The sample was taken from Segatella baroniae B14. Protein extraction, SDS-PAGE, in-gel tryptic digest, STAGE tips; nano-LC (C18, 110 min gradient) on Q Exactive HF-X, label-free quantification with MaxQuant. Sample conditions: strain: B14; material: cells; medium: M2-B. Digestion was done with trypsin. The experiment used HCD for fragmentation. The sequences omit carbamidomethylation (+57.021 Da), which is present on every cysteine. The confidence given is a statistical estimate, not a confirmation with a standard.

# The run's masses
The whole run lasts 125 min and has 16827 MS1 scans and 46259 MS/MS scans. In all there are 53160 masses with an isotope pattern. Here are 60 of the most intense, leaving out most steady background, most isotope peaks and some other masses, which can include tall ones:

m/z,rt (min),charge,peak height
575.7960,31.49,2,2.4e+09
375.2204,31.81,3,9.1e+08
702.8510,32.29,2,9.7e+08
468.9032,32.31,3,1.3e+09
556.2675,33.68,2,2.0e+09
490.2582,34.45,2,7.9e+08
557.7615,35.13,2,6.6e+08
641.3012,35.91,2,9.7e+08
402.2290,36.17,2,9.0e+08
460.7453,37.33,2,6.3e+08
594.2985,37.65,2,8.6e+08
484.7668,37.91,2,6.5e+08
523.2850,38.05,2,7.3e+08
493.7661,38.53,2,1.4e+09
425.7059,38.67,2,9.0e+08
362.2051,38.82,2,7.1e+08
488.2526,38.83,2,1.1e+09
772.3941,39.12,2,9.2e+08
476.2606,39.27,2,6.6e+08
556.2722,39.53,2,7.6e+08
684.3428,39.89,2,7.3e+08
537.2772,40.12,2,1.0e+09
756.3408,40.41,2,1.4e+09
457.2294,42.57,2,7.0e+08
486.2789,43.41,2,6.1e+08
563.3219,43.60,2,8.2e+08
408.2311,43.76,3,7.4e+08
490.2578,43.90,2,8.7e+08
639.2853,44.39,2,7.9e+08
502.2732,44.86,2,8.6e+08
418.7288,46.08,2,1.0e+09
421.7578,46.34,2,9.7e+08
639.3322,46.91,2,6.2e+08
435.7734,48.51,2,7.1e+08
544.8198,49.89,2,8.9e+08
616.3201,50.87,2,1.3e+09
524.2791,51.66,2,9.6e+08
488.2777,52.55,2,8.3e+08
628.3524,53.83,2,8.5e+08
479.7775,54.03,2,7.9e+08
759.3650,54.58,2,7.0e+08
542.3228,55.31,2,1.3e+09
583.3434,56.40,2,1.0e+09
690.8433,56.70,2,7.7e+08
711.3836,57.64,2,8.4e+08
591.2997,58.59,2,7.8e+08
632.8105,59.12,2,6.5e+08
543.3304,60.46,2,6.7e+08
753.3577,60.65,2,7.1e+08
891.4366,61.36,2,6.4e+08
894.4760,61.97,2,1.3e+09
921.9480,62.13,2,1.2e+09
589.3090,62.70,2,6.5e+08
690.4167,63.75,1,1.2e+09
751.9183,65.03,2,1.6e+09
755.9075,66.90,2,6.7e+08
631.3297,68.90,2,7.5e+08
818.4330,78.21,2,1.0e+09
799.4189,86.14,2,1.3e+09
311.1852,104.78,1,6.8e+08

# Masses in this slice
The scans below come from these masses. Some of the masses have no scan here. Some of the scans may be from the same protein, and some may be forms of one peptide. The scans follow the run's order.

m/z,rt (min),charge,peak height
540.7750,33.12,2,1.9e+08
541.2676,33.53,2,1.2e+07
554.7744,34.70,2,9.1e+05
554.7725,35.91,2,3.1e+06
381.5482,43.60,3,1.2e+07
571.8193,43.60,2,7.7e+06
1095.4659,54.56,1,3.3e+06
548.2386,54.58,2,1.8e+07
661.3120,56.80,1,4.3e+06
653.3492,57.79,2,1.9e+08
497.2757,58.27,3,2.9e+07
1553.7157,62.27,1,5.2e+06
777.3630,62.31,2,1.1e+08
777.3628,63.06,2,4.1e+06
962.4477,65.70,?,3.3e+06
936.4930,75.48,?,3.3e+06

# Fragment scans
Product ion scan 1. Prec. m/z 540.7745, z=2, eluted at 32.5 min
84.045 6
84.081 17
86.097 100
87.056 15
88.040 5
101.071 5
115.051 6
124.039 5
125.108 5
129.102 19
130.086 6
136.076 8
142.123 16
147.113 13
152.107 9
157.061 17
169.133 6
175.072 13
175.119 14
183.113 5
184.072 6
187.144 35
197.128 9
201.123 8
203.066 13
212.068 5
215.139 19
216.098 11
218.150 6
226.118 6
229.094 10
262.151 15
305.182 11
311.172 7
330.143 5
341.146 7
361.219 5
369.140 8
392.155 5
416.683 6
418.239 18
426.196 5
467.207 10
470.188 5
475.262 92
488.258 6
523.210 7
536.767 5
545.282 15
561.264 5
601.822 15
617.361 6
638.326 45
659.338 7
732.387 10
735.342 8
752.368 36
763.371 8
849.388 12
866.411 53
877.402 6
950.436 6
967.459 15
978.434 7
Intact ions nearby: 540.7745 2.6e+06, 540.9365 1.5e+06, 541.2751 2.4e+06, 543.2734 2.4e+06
Fragment assignments:
- 86.10: imm(L/I)
- 475.26: y5
- 866.41: y8
- 638.33: y6
- 752.37: y7
- 187.14: a2
- 215.14: b2
- 418.24: y4
- 262.15: y2
- 967.46: y9
- 87.06: imm(N)
- 175.12: y1
- 849.39: y8-NH3
- 216.10: internal TN
- 229.09: internal NN
- 197.13: b2-H2O
- 735.34: y7-NH3
- 136.08: imm(Y)
- 311.17: b3-H2O
- 950.44: y9-NH3
- 115.05: internal GG
- 426.20: b4-NH3
- 392.16: internal NNY
- 361.22: y3
- 330.14: internal TNN
Best candidate: LTNNYGGVSR (almost certain, 99%)
From: Sialic acid-specific 9-O-acetylesterase (PBR_0354, D8DY05, Segatella baroniae)

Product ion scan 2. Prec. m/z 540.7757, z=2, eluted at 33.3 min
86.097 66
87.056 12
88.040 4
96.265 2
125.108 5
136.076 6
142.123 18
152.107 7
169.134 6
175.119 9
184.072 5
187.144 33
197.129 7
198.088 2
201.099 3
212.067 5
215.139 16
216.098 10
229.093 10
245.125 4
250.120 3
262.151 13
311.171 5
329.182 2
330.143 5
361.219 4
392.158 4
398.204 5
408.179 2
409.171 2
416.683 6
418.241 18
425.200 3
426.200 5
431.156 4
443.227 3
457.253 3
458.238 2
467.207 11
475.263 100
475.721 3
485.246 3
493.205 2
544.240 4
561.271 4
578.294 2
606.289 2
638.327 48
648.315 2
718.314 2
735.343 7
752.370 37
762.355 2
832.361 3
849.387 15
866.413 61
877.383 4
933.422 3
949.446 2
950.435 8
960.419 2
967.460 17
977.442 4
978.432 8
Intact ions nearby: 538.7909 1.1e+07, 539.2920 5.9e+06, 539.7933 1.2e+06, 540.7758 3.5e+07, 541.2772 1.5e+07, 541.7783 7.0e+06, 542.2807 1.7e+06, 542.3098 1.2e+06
Same precursor as scan 1. Shared peaks include that scan's y2, y3, y4, y5, y6, y7, y8 and y9.
Fragment assignments:
- 475.26: y5
- 86.10: imm(L/I)
- 866.41: y8
- 638.33: y6
- 752.37: y7
- 187.14: a2
- 418.24: y4
- 967.46: y9
- 215.14: b2
- 849.39: y8-NH3
- 262.15: y2
- 87.06: imm(N)
- 229.09: internal NN
- 216.10: internal TN
- 175.12: y1
- 950.44: y9-NH3
- 735.34: y7-NH3
- 197.13: b2-H2O
- 136.08: imm(Y)
- 330.14: internal TNN
- 426.20: b4-NH3
- 311.17: b3-H2O
- 245.13: y2-NH3
- 361.22: y3
- 392.16: internal NNY
- 201.10: internal NN-CO
- 475.72: y9-NH3++
- 443.23: b4
- 425.20: y8-NH3++
- 457.25: y5-H2O
- 949.45: y9-H2O
- 606.29: b5
- 329.18: b3
- 458.24: y5-NH3
- 198.09: internal TN-H2O
- 493.21: internal TNNY
- 578.29: a5
Best candidate: LTNNYGGVSR (almost certain, 99%)
From: Sialic acid-specific 9-O-acetylesterase (PBR_0354, D8DY05, Segatella baroniae)

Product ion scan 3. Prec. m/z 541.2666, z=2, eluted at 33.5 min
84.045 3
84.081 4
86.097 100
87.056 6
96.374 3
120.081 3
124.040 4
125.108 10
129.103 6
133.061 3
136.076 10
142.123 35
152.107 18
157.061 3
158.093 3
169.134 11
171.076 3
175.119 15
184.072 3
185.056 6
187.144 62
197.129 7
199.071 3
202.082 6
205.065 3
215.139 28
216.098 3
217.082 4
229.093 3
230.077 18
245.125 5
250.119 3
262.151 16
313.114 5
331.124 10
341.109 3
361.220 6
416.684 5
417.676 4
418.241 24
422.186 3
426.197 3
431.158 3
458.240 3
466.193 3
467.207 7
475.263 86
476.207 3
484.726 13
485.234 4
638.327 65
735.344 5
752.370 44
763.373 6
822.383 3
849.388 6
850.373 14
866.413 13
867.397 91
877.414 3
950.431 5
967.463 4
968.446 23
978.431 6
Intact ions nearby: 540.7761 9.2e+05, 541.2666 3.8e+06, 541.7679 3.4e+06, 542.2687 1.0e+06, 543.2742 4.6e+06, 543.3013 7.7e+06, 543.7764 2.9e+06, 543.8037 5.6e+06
Relative to scan 2, this peptide measures about 0.98 Da heavier. Shared peaks include scan 2's b2, y1, y2, y3, y4, y5, y6 and y7. Shifted by that mass: that scan's y8 to 867.40, y9 to 968.45.
Fragment assignments:
- 86.10: imm(L/I)
- 867.40: y8
- 475.26: y5
- 638.33: y6
- 187.14: a2
- 752.37: y7
- 215.14: b2
- 418.24: y4
- 968.45: y9
- 230.08: internal N[+0.9840]N
- 262.15: y2
- 175.12: y1
- 850.37: y8-NH3
- 484.73: y9++
- 331.12: internal TN[+0.9840]N
- 136.08: imm(Y)
- 197.13: b2-H2O
- 849.39: y8-H2O
- 202.08: internal N[+0.9840]N-CO
- 361.22: y3
- 87.06: imm(N)
- 735.34: y7-NH3
- 245.13: y2-NH3
- 950.43: y9-H2O
- 313.11: internal TN[+0.9840]N-H2O
- 217.08: internal TN[+0.9840]
- 426.20: b4-H2O
- 458.24: y5-NH3
- 158.09: y1-NH3
- 476.21: y9-NH3++
- 199.07: internal TN[+0.9840]-H2O
Best candidate: LTN[+0.9840]NYGGVSR (almost certain, 99%)
From: Sialic acid-specific 9-O-acetylesterase (PBR_0354, D8DY05, Segatella baroniae)

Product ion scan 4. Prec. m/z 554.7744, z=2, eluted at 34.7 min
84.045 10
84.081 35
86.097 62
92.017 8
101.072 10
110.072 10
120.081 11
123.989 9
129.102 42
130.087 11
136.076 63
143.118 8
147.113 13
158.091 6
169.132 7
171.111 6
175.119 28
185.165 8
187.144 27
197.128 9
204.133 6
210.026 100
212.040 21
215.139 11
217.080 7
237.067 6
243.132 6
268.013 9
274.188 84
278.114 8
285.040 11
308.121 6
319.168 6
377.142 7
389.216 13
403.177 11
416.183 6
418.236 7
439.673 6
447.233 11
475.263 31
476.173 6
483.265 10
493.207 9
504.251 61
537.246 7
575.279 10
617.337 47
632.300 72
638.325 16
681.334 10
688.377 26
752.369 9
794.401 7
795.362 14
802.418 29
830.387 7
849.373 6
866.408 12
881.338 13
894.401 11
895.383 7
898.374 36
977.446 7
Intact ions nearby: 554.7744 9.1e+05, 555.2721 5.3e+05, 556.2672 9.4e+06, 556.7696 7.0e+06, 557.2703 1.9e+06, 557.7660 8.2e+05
Against scan 2, the neutral mass is about 28.00 Da heavier. The peaks in common include scan 2's y1, y4, y5, y6, y7 and y8. Shifted by that mass: scan 2's b2 to 243.13.
Fragment assignments:
- 136.08: imm(Y)
- 86.10: imm(L/I)
- 475.26: y5
- 175.12: y1
- 638.33: y6
- 866.41: y8
- 215.14: a2
- 752.37: y7
- 493.21: internal TNNY
- 278.11: internal YGG
- 418.24: y4
- 243.13: b2
- 158.09: y1-NH3
Best candidate: [+27.9949]-LTNNYGGVSR (about even, 55%); else LT[+27.9949]NNYGGVSR (less likely, 20%)
Localization is not certain.
From: Sialic acid-specific 9-O-acetylesterase (PBR_0354, D8DY05, Segatella baroniae), if the peptide is right

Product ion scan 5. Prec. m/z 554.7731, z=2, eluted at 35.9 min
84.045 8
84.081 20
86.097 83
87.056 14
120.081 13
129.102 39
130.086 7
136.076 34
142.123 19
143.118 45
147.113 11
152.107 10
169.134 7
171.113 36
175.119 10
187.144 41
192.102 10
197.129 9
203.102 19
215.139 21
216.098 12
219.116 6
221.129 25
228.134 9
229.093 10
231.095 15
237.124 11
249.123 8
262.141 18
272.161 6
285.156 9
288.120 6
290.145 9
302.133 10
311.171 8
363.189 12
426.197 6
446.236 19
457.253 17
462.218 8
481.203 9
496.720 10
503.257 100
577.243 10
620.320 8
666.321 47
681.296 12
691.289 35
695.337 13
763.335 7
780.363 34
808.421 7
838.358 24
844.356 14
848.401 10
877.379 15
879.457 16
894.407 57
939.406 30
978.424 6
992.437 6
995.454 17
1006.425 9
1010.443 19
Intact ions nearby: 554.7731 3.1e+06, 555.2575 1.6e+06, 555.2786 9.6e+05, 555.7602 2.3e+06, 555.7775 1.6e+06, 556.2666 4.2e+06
Relative to scan 2, the neutral mass is about 27.99 Da heavier. The peaks in common include scan 2's b2 and y1. Shifted by that mass: that scan's y2 to 290.15, y4 to 446.24, y5 to 503.26, y6 to 666.32, y7 to 780.36.
Fragment assignments:
- 503.26: y5
- 86.10: imm(L/I)
- 894.41: y8
- 666.32: y6
- 187.14: a2
- 136.08: imm(Y)
- 780.36: y7
- 215.14: b2
- 446.24: y4
- 995.45: y9
- 877.38: y8-NH3
- 87.06: imm(N)
- 216.10: internal TN
- 229.09: internal NN
- 175.12: y1
- 197.13: b2-H2O
- 290.15: y2
- 311.17: b3-H2O
- 763.34: y7-NH3
- 978.42: y9-NH3
- 426.20: b4-NH3
Best candidate: LTNNYGGVS[+27.9949]R (highly likely, 90%)
From: Sialic acid-specific 9-O-acetylesterase (PBR_0354, D8DY05, Segatella baroniae)

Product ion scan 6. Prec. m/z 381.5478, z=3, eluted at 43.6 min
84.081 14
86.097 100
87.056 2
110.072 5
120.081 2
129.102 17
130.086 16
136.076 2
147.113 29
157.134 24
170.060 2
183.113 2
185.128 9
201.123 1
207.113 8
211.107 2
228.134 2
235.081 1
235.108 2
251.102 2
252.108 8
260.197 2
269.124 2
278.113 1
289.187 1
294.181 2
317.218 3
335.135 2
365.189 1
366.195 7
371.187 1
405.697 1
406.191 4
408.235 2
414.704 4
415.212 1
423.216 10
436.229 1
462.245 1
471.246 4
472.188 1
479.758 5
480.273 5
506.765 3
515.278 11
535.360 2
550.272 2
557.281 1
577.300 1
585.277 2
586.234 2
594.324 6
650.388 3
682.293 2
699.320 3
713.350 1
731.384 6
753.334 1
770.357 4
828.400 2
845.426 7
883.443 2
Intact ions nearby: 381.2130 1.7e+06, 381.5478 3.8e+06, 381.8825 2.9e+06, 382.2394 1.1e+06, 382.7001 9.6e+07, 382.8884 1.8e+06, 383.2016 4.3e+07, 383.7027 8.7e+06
Fragment assignments:
- 86.10: imm(L/I)
- 147.11: y1
- 157.13: a2
- 129.10: y1-H2O
- 130.09: y1-NH3
- 84.08: imm(K-NH3)
- 515.28: y9++
- 423.22: y7++
- 185.13: b2
- 252.11: internal NH
- 845.43: y7
- 366.20: y6++
- 731.38: y6
- 594.32: y5
- 110.07: imm(H)
- 479.76: y8++
- 471.25: y8-NH3++
- 414.70: y7-NH3++
- 506.77: y9-NH3++
- 317.22: y3
- 228.13: internal LN
- 87.06: imm(N)
- 136.08: imm(Y)
- 828.40: y7-NH3
- 260.20: y2
- 335.14: internal NYG
- 883.44: b8
- 278.11: internal NY
- 436.23: internal ALNH
- 577.30: y5-NH3
Best candidate: IALNHNYGIK (almost certain, 99%)
From: Sialic acid-specific 9-O-acetylesterase (PBR_0354, D8DY05, Segatella baroniae)

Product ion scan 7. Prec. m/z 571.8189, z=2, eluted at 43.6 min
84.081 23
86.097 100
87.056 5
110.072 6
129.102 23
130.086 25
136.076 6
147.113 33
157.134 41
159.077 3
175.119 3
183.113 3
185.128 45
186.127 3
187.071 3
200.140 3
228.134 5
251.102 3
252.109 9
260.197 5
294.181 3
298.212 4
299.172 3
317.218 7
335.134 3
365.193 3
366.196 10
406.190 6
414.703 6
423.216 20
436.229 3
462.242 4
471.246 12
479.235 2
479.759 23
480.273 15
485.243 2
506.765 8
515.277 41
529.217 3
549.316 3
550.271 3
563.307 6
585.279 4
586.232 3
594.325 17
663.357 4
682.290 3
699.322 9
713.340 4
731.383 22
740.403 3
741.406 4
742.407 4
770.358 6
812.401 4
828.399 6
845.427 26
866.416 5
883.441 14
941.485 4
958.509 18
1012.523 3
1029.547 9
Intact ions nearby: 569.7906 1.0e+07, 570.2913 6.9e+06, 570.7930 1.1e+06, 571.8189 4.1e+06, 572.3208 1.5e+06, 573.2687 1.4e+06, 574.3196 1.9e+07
The same neutral mass as scan 6, in a different charge state and at about the same time. Recurring here: scan 6's y3, y5, y6, y6++, y7, y7++, y8++ and y9++.
Fragment assignments:
- 86.10: imm(L/I)
- 185.13: b2
- 157.13: a2
- 515.28: y9++
- 147.11: y1
- 845.43: y7
- 130.09: y1-NH3
- 479.76: y8++
- 84.08: imm(K-NH3)
- 129.10: y1-H2O
- 731.38: y6
- 423.22: y7++
- 958.51: y8
- 594.33: y5
- 883.44: b8
- 471.25: y8-NH3++
- 366.20: y6++
- 1029.55: y9
- 252.11: internal NH
- 506.77: y9-NH3++
- 317.22: y3
- 563.31: parent-NH3++
- 110.07: imm(H)
- 828.40: y7-NH3
- 136.08: imm(Y)
- 414.70: y7-NH3++
- 866.42: b8-NH3
- 228.13: internal LN
- 260.20: y2
- 87.06: imm(N)
- 941.49: y8-NH3
- 663.36: b6
- 298.21: b3
- 335.13: internal NYG
- 549.32: b5
- 200.14: internal LN-CO
- 529.22: internal NHNY
- 299.17: internal ALN
- 1012.52: y9-NH3
- 436.23: internal ALNH
- 365.19: internal LNH
- 479.24: internal LNHN
Best candidate: IALNHNYGIK (almost certain, 99%)
From: Sialic acid-specific 9-O-acetylesterase (PBR_0354, D8DY05, Segatella baroniae)

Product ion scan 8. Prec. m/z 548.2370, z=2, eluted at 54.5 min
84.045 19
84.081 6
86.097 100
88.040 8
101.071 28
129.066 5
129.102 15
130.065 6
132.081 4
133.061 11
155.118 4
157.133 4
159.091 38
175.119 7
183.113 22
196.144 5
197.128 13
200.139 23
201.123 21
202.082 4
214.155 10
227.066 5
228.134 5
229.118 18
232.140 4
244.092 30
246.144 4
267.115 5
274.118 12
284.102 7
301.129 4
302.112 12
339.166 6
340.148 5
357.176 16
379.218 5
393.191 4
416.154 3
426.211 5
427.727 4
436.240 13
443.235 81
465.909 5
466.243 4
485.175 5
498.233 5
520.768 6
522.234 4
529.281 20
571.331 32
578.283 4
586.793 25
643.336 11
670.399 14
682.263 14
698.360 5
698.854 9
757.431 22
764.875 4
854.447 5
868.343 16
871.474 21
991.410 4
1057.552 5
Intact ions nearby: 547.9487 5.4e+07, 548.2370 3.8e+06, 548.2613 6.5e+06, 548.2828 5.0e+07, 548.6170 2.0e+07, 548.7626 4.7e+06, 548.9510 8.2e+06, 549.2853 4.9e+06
Fragment assignments:
- 86.10: imm(L/I)
- 159.09: imm(W)
- 200.14: a2
- 84.05: imm(E-H2O)
- 868.34: y6
- 682.26: y5
- 175.12: y1
- 228.13: b2
- 522.23: y4
- 393.19: y3
Best candidate: NLWCESMR (almost certain, 99%)
From: Sialic acid-specific 9-O-acetylesterase (PBR_0354, D8DY05, Segatella baroniae)
Likely interfering peptide: LDQIDWNSVKPNGR, charge 3, m/z 547.95; its peaks: b2 229.12, y2 232.14, b3 357.18, y4 443.24, y5 571.33, y6 670.40, y7 757.43, y8 871.47, y9 1057.55

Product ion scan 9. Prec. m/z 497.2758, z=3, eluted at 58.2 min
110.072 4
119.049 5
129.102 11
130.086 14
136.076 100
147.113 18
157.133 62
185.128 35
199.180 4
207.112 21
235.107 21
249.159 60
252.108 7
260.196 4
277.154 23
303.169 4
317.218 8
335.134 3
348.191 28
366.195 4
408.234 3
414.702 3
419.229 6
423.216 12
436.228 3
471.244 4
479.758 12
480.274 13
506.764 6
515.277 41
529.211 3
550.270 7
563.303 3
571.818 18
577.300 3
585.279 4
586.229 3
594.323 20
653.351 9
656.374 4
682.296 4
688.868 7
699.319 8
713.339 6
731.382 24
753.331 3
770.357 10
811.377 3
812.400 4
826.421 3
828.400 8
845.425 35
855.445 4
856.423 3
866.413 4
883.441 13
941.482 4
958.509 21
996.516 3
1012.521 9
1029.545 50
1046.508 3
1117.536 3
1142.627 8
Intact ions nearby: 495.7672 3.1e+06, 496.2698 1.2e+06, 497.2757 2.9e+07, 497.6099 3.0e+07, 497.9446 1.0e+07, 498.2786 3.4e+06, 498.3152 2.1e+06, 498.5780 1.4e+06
Relative to scan 7, this peptide measures about 347.18 Da heavier. Recurring here: that scan's y6, y6++, y7, y7++, y8, y8++, y9 and y9++.
Fragment assignments:
- 136.08: imm(Y)
- 157.13: a2
- 249.16: internal YI-CO
- 1029.55: y9
- 515.28: y9++
- 845.43: y7
- 185.13: b2
- 348.19: b3
- 731.38: y6
- 277.15: internal YI
- 958.51: y8
- 207.11: internal AY-CO
- 235.11: internal AY
- 594.32: y5
- 571.82: y10++
- 147.11: y1
- 130.09: y1-NH3
- 479.76: y8++
- 423.22: y7++
- 129.10: y1-H2O
- 1012.52: y9-NH3
- 653.35: y11++
- 828.40: y7-NH3
- 1142.63: y10
- 317.22: y3
- 252.11: internal NH
- 688.87: y12++
- 506.76: y9-NH3++
- 419.23: internal AYIA
- 941.48: y8-NH3
- 260.20: y2
- 110.07: imm(H)
- 471.24: y8-NH3++
- 366.20: y6++
- 563.30: y10-NH3++
- 436.23: internal ALNH
- 335.13: internal NYG
- 577.30: y5-NH3
- 414.70: y7-NH3++
- 529.21: internal NHNY
Best candidate: LAYIALNHNYGIK (almost certain, 99%)
From: Sialic acid-specific 9-O-acetylesterase (PBR_0354, D8DY05, Segatella baroniae)

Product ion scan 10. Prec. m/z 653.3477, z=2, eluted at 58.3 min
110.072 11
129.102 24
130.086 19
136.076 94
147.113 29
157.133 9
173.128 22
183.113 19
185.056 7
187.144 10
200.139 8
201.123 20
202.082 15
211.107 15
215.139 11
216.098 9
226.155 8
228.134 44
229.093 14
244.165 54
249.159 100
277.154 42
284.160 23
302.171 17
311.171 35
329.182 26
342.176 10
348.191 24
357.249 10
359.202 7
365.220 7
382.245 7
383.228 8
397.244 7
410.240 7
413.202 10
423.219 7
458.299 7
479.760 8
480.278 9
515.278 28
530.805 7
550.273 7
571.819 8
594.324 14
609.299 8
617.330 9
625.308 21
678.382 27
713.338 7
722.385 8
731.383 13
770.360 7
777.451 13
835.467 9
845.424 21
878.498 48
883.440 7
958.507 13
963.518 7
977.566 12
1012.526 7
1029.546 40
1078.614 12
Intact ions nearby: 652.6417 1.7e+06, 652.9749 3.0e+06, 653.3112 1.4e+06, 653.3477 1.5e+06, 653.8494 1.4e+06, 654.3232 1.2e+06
Compared with scan 7, the neutral mass is about 163.06 Da heavier. The peaks in common include scan 7's y5, y6, y7, y7++, y8, y8++, y9 and y9++. Moved by the same mass: scan 7's b2 to 348.19 (b3 here), y3 to 480.28 (y4 here).
Fragment assignments:
- 249.16: a2
- 136.08: imm(Y)
- 228.13: internal LN
- 277.15: b2
- 1029.55: y9
- 147.11: y1
- 515.28: y9++
- 129.10: y1-H2O
- 348.19: b3
- 845.42: y7
- 130.09: y1-NH3
- 594.32: y5
- 731.38: y6
- 958.51: y8
- 110.07: imm(H)
- 480.28: y4
- 571.82: y10++
- 479.76: y8++
- 200.14: internal LN-CO
- 1012.53: y9-NH3
- 423.22: y7++
Best candidate: YIALNHNYGIK (almost certain, 99%)
From: Sialic acid-specific 9-O-acetylesterase (PBR_0354, D8DY05, Segatella baroniae)

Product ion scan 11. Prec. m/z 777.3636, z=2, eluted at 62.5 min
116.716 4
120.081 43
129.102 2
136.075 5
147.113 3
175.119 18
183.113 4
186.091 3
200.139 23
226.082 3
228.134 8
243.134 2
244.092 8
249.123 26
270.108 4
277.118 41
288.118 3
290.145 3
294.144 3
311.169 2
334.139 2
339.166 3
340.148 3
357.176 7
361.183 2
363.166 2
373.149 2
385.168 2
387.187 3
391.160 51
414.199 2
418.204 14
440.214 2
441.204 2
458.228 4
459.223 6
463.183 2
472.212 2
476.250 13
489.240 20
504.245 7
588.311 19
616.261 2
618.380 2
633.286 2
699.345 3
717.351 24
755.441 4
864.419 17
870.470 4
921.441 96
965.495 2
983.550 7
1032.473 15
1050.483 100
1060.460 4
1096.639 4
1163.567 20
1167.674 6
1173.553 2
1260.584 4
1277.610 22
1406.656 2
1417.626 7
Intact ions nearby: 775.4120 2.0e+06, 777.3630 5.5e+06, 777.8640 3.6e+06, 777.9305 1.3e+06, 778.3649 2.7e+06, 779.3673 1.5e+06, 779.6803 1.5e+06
Fragment assignments:
- 1050.48: y10
- 921.44: y9
- 391.16: b3
- 120.08: imm(F)
- 277.12: b2
- 249.12: a2
- 717.35: y7
- 200.14: internal NI-CO
- 1277.61: y12
- 1163.57: y11
- 489.24: y5
- 588.31: y6
- 175.12: y1
- 864.42: y8
- 1032.47: y10-H2O
- 418.20: y4
- 476.25: a4
- 244.09: internal EN
- 228.13: internal NI
- 504.25: b4
- 357.18: internal ENI
- 1260.58: y12-NH3
- 226.08: internal EN-H2O
- 339.17: internal ENI-H2O
- 699.35: y7-H2O
- 290.15: y2
- 616.26: b5-NH3
- 373.15: b3-H2O
- 633.29: b5
- 334.14: internal EGF
- 243.13: internal IE
- 361.18: y3
- 472.21: y5-NH3
- 363.17: a3
- 414.20: internal NIEG
- 1406.66: y13
- 463.18: internal EGFE
Best candidate: FENIEGFEVAGADR (almost certain, 99%)
From: Sialic acid-specific 9-O-acetylesterase (PBR_0354, D8DY05, Segatella baroniae)
Likely interfering peptide: ASEVAILDHGISTLK, charge 2, m/z 777.43; its peaks: y1 147.11, b3 288.12, b4 387.19, y6 618.38, y7 755.44, y8 870.47, y9 983.55, y10 1096.64, y11 1167.67

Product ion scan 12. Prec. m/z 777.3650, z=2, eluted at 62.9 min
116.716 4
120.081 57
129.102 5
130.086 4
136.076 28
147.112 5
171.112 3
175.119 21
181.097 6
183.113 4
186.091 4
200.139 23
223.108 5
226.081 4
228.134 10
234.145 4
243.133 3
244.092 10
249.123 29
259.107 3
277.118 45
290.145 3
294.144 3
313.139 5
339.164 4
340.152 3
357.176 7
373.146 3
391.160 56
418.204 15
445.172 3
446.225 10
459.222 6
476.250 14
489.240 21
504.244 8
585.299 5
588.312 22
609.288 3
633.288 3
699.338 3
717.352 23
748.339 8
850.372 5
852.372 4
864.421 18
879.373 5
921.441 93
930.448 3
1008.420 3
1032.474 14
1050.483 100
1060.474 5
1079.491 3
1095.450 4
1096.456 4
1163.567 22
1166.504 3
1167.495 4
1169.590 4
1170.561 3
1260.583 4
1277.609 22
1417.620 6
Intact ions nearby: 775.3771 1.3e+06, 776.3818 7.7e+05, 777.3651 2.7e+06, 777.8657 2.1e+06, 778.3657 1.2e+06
Same precursor as scan 11 and at about the same time. Shared peaks include that scan's y5, y6, y7, y8, y9, y10, y11 and y12.
Fragment assignments:
- 1050.48: y10
- 921.44: y9
- 120.08: imm(F)
- 391.16: b3
- 277.12: b2
- 249.12: a2
- 717.35: y7
- 200.14: internal NI-CO
- 1277.61: y12
- 588.31: y6
- 1163.57: y11
- 175.12: y1
- 489.24: y5
- 864.42: y8
- 418.20: y4
- 1032.47: y10-H2O
- 476.25: a4
- 244.09: internal EN
- 228.13: internal NI
- 504.24: b4
- 357.18: internal ENI
- 226.08: internal EN-H2O
- 339.16: internal ENI-H2O
- 1260.58: y12-NH3
- 290.15: y2
- 633.29: b5
- 699.34: y7-H2O
- 243.13: internal IE
- 259.11: b2-H2O
- 373.15: b3-H2O
- 171.11: internal VA
Best candidate: FENIEGFEVAGADR (almost certain, 99%)
From: Sialic acid-specific 9-O-acetylesterase (PBR_0354, D8DY05, Segatella baroniae)

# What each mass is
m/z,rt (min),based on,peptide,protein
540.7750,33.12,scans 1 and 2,LTNNYGGVSR,Sialic acid-specific 9-O-acetylesterase (D8DY05)
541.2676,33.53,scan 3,LTN[+0.9840]NYGGVSR,Sialic acid-specific 9-O-acetylesterase (D8DY05)
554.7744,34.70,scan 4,[+27.9949]-LTNNYGGVSR (uncertain),"Sialic acid-specific 9-O-acetylesterase (D8DY05), if the peptide is right"
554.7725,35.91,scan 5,LTNNYGGVS[+27.9949]R,Sialic acid-specific 9-O-acetylesterase (D8DY05)
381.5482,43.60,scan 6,IALNHNYGIK,Sialic acid-specific 9-O-acetylesterase (D8DY05)
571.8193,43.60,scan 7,IALNHNYGIK,Sialic acid-specific 9-O-acetylesterase (D8DY05)
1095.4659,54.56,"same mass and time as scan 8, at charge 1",NLWCESMR,Sialic acid-specific 9-O-acetylesterase (D8DY05)
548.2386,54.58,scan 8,NLWCESMR,Sialic acid-specific 9-O-acetylesterase (D8DY05)
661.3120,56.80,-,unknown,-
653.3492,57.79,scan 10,YIALNHNYGIK,Sialic acid-specific 9-O-acetylesterase (D8DY05)
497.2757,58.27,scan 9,LAYIALNHNYGIK,Sialic acid-specific 9-O-acetylesterase (D8DY05)
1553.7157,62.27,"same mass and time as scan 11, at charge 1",FENIEGFEVAGADR,Sialic acid-specific 9-O-acetylesterase (D8DY05)
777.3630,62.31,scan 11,FENIEGFEVAGADR,Sialic acid-specific 9-O-acetylesterase (D8DY05)
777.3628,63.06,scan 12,FENIEGFEVAGADR,Sialic acid-specific 9-O-acetylesterase (D8DY05)
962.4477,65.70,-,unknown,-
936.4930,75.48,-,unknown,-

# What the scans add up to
- Scans 1, 2, 3, 5, 6, 7, 8, 9, 10, 11 and 12: 6 peptides of Sialic acid-specific 9-O-acetylesterase (PBR_0354, D8DY05, Segatella baroniae). These scans cover residues 364-384 and 399-422 of its 485 residues. Scan 4 may belong here too.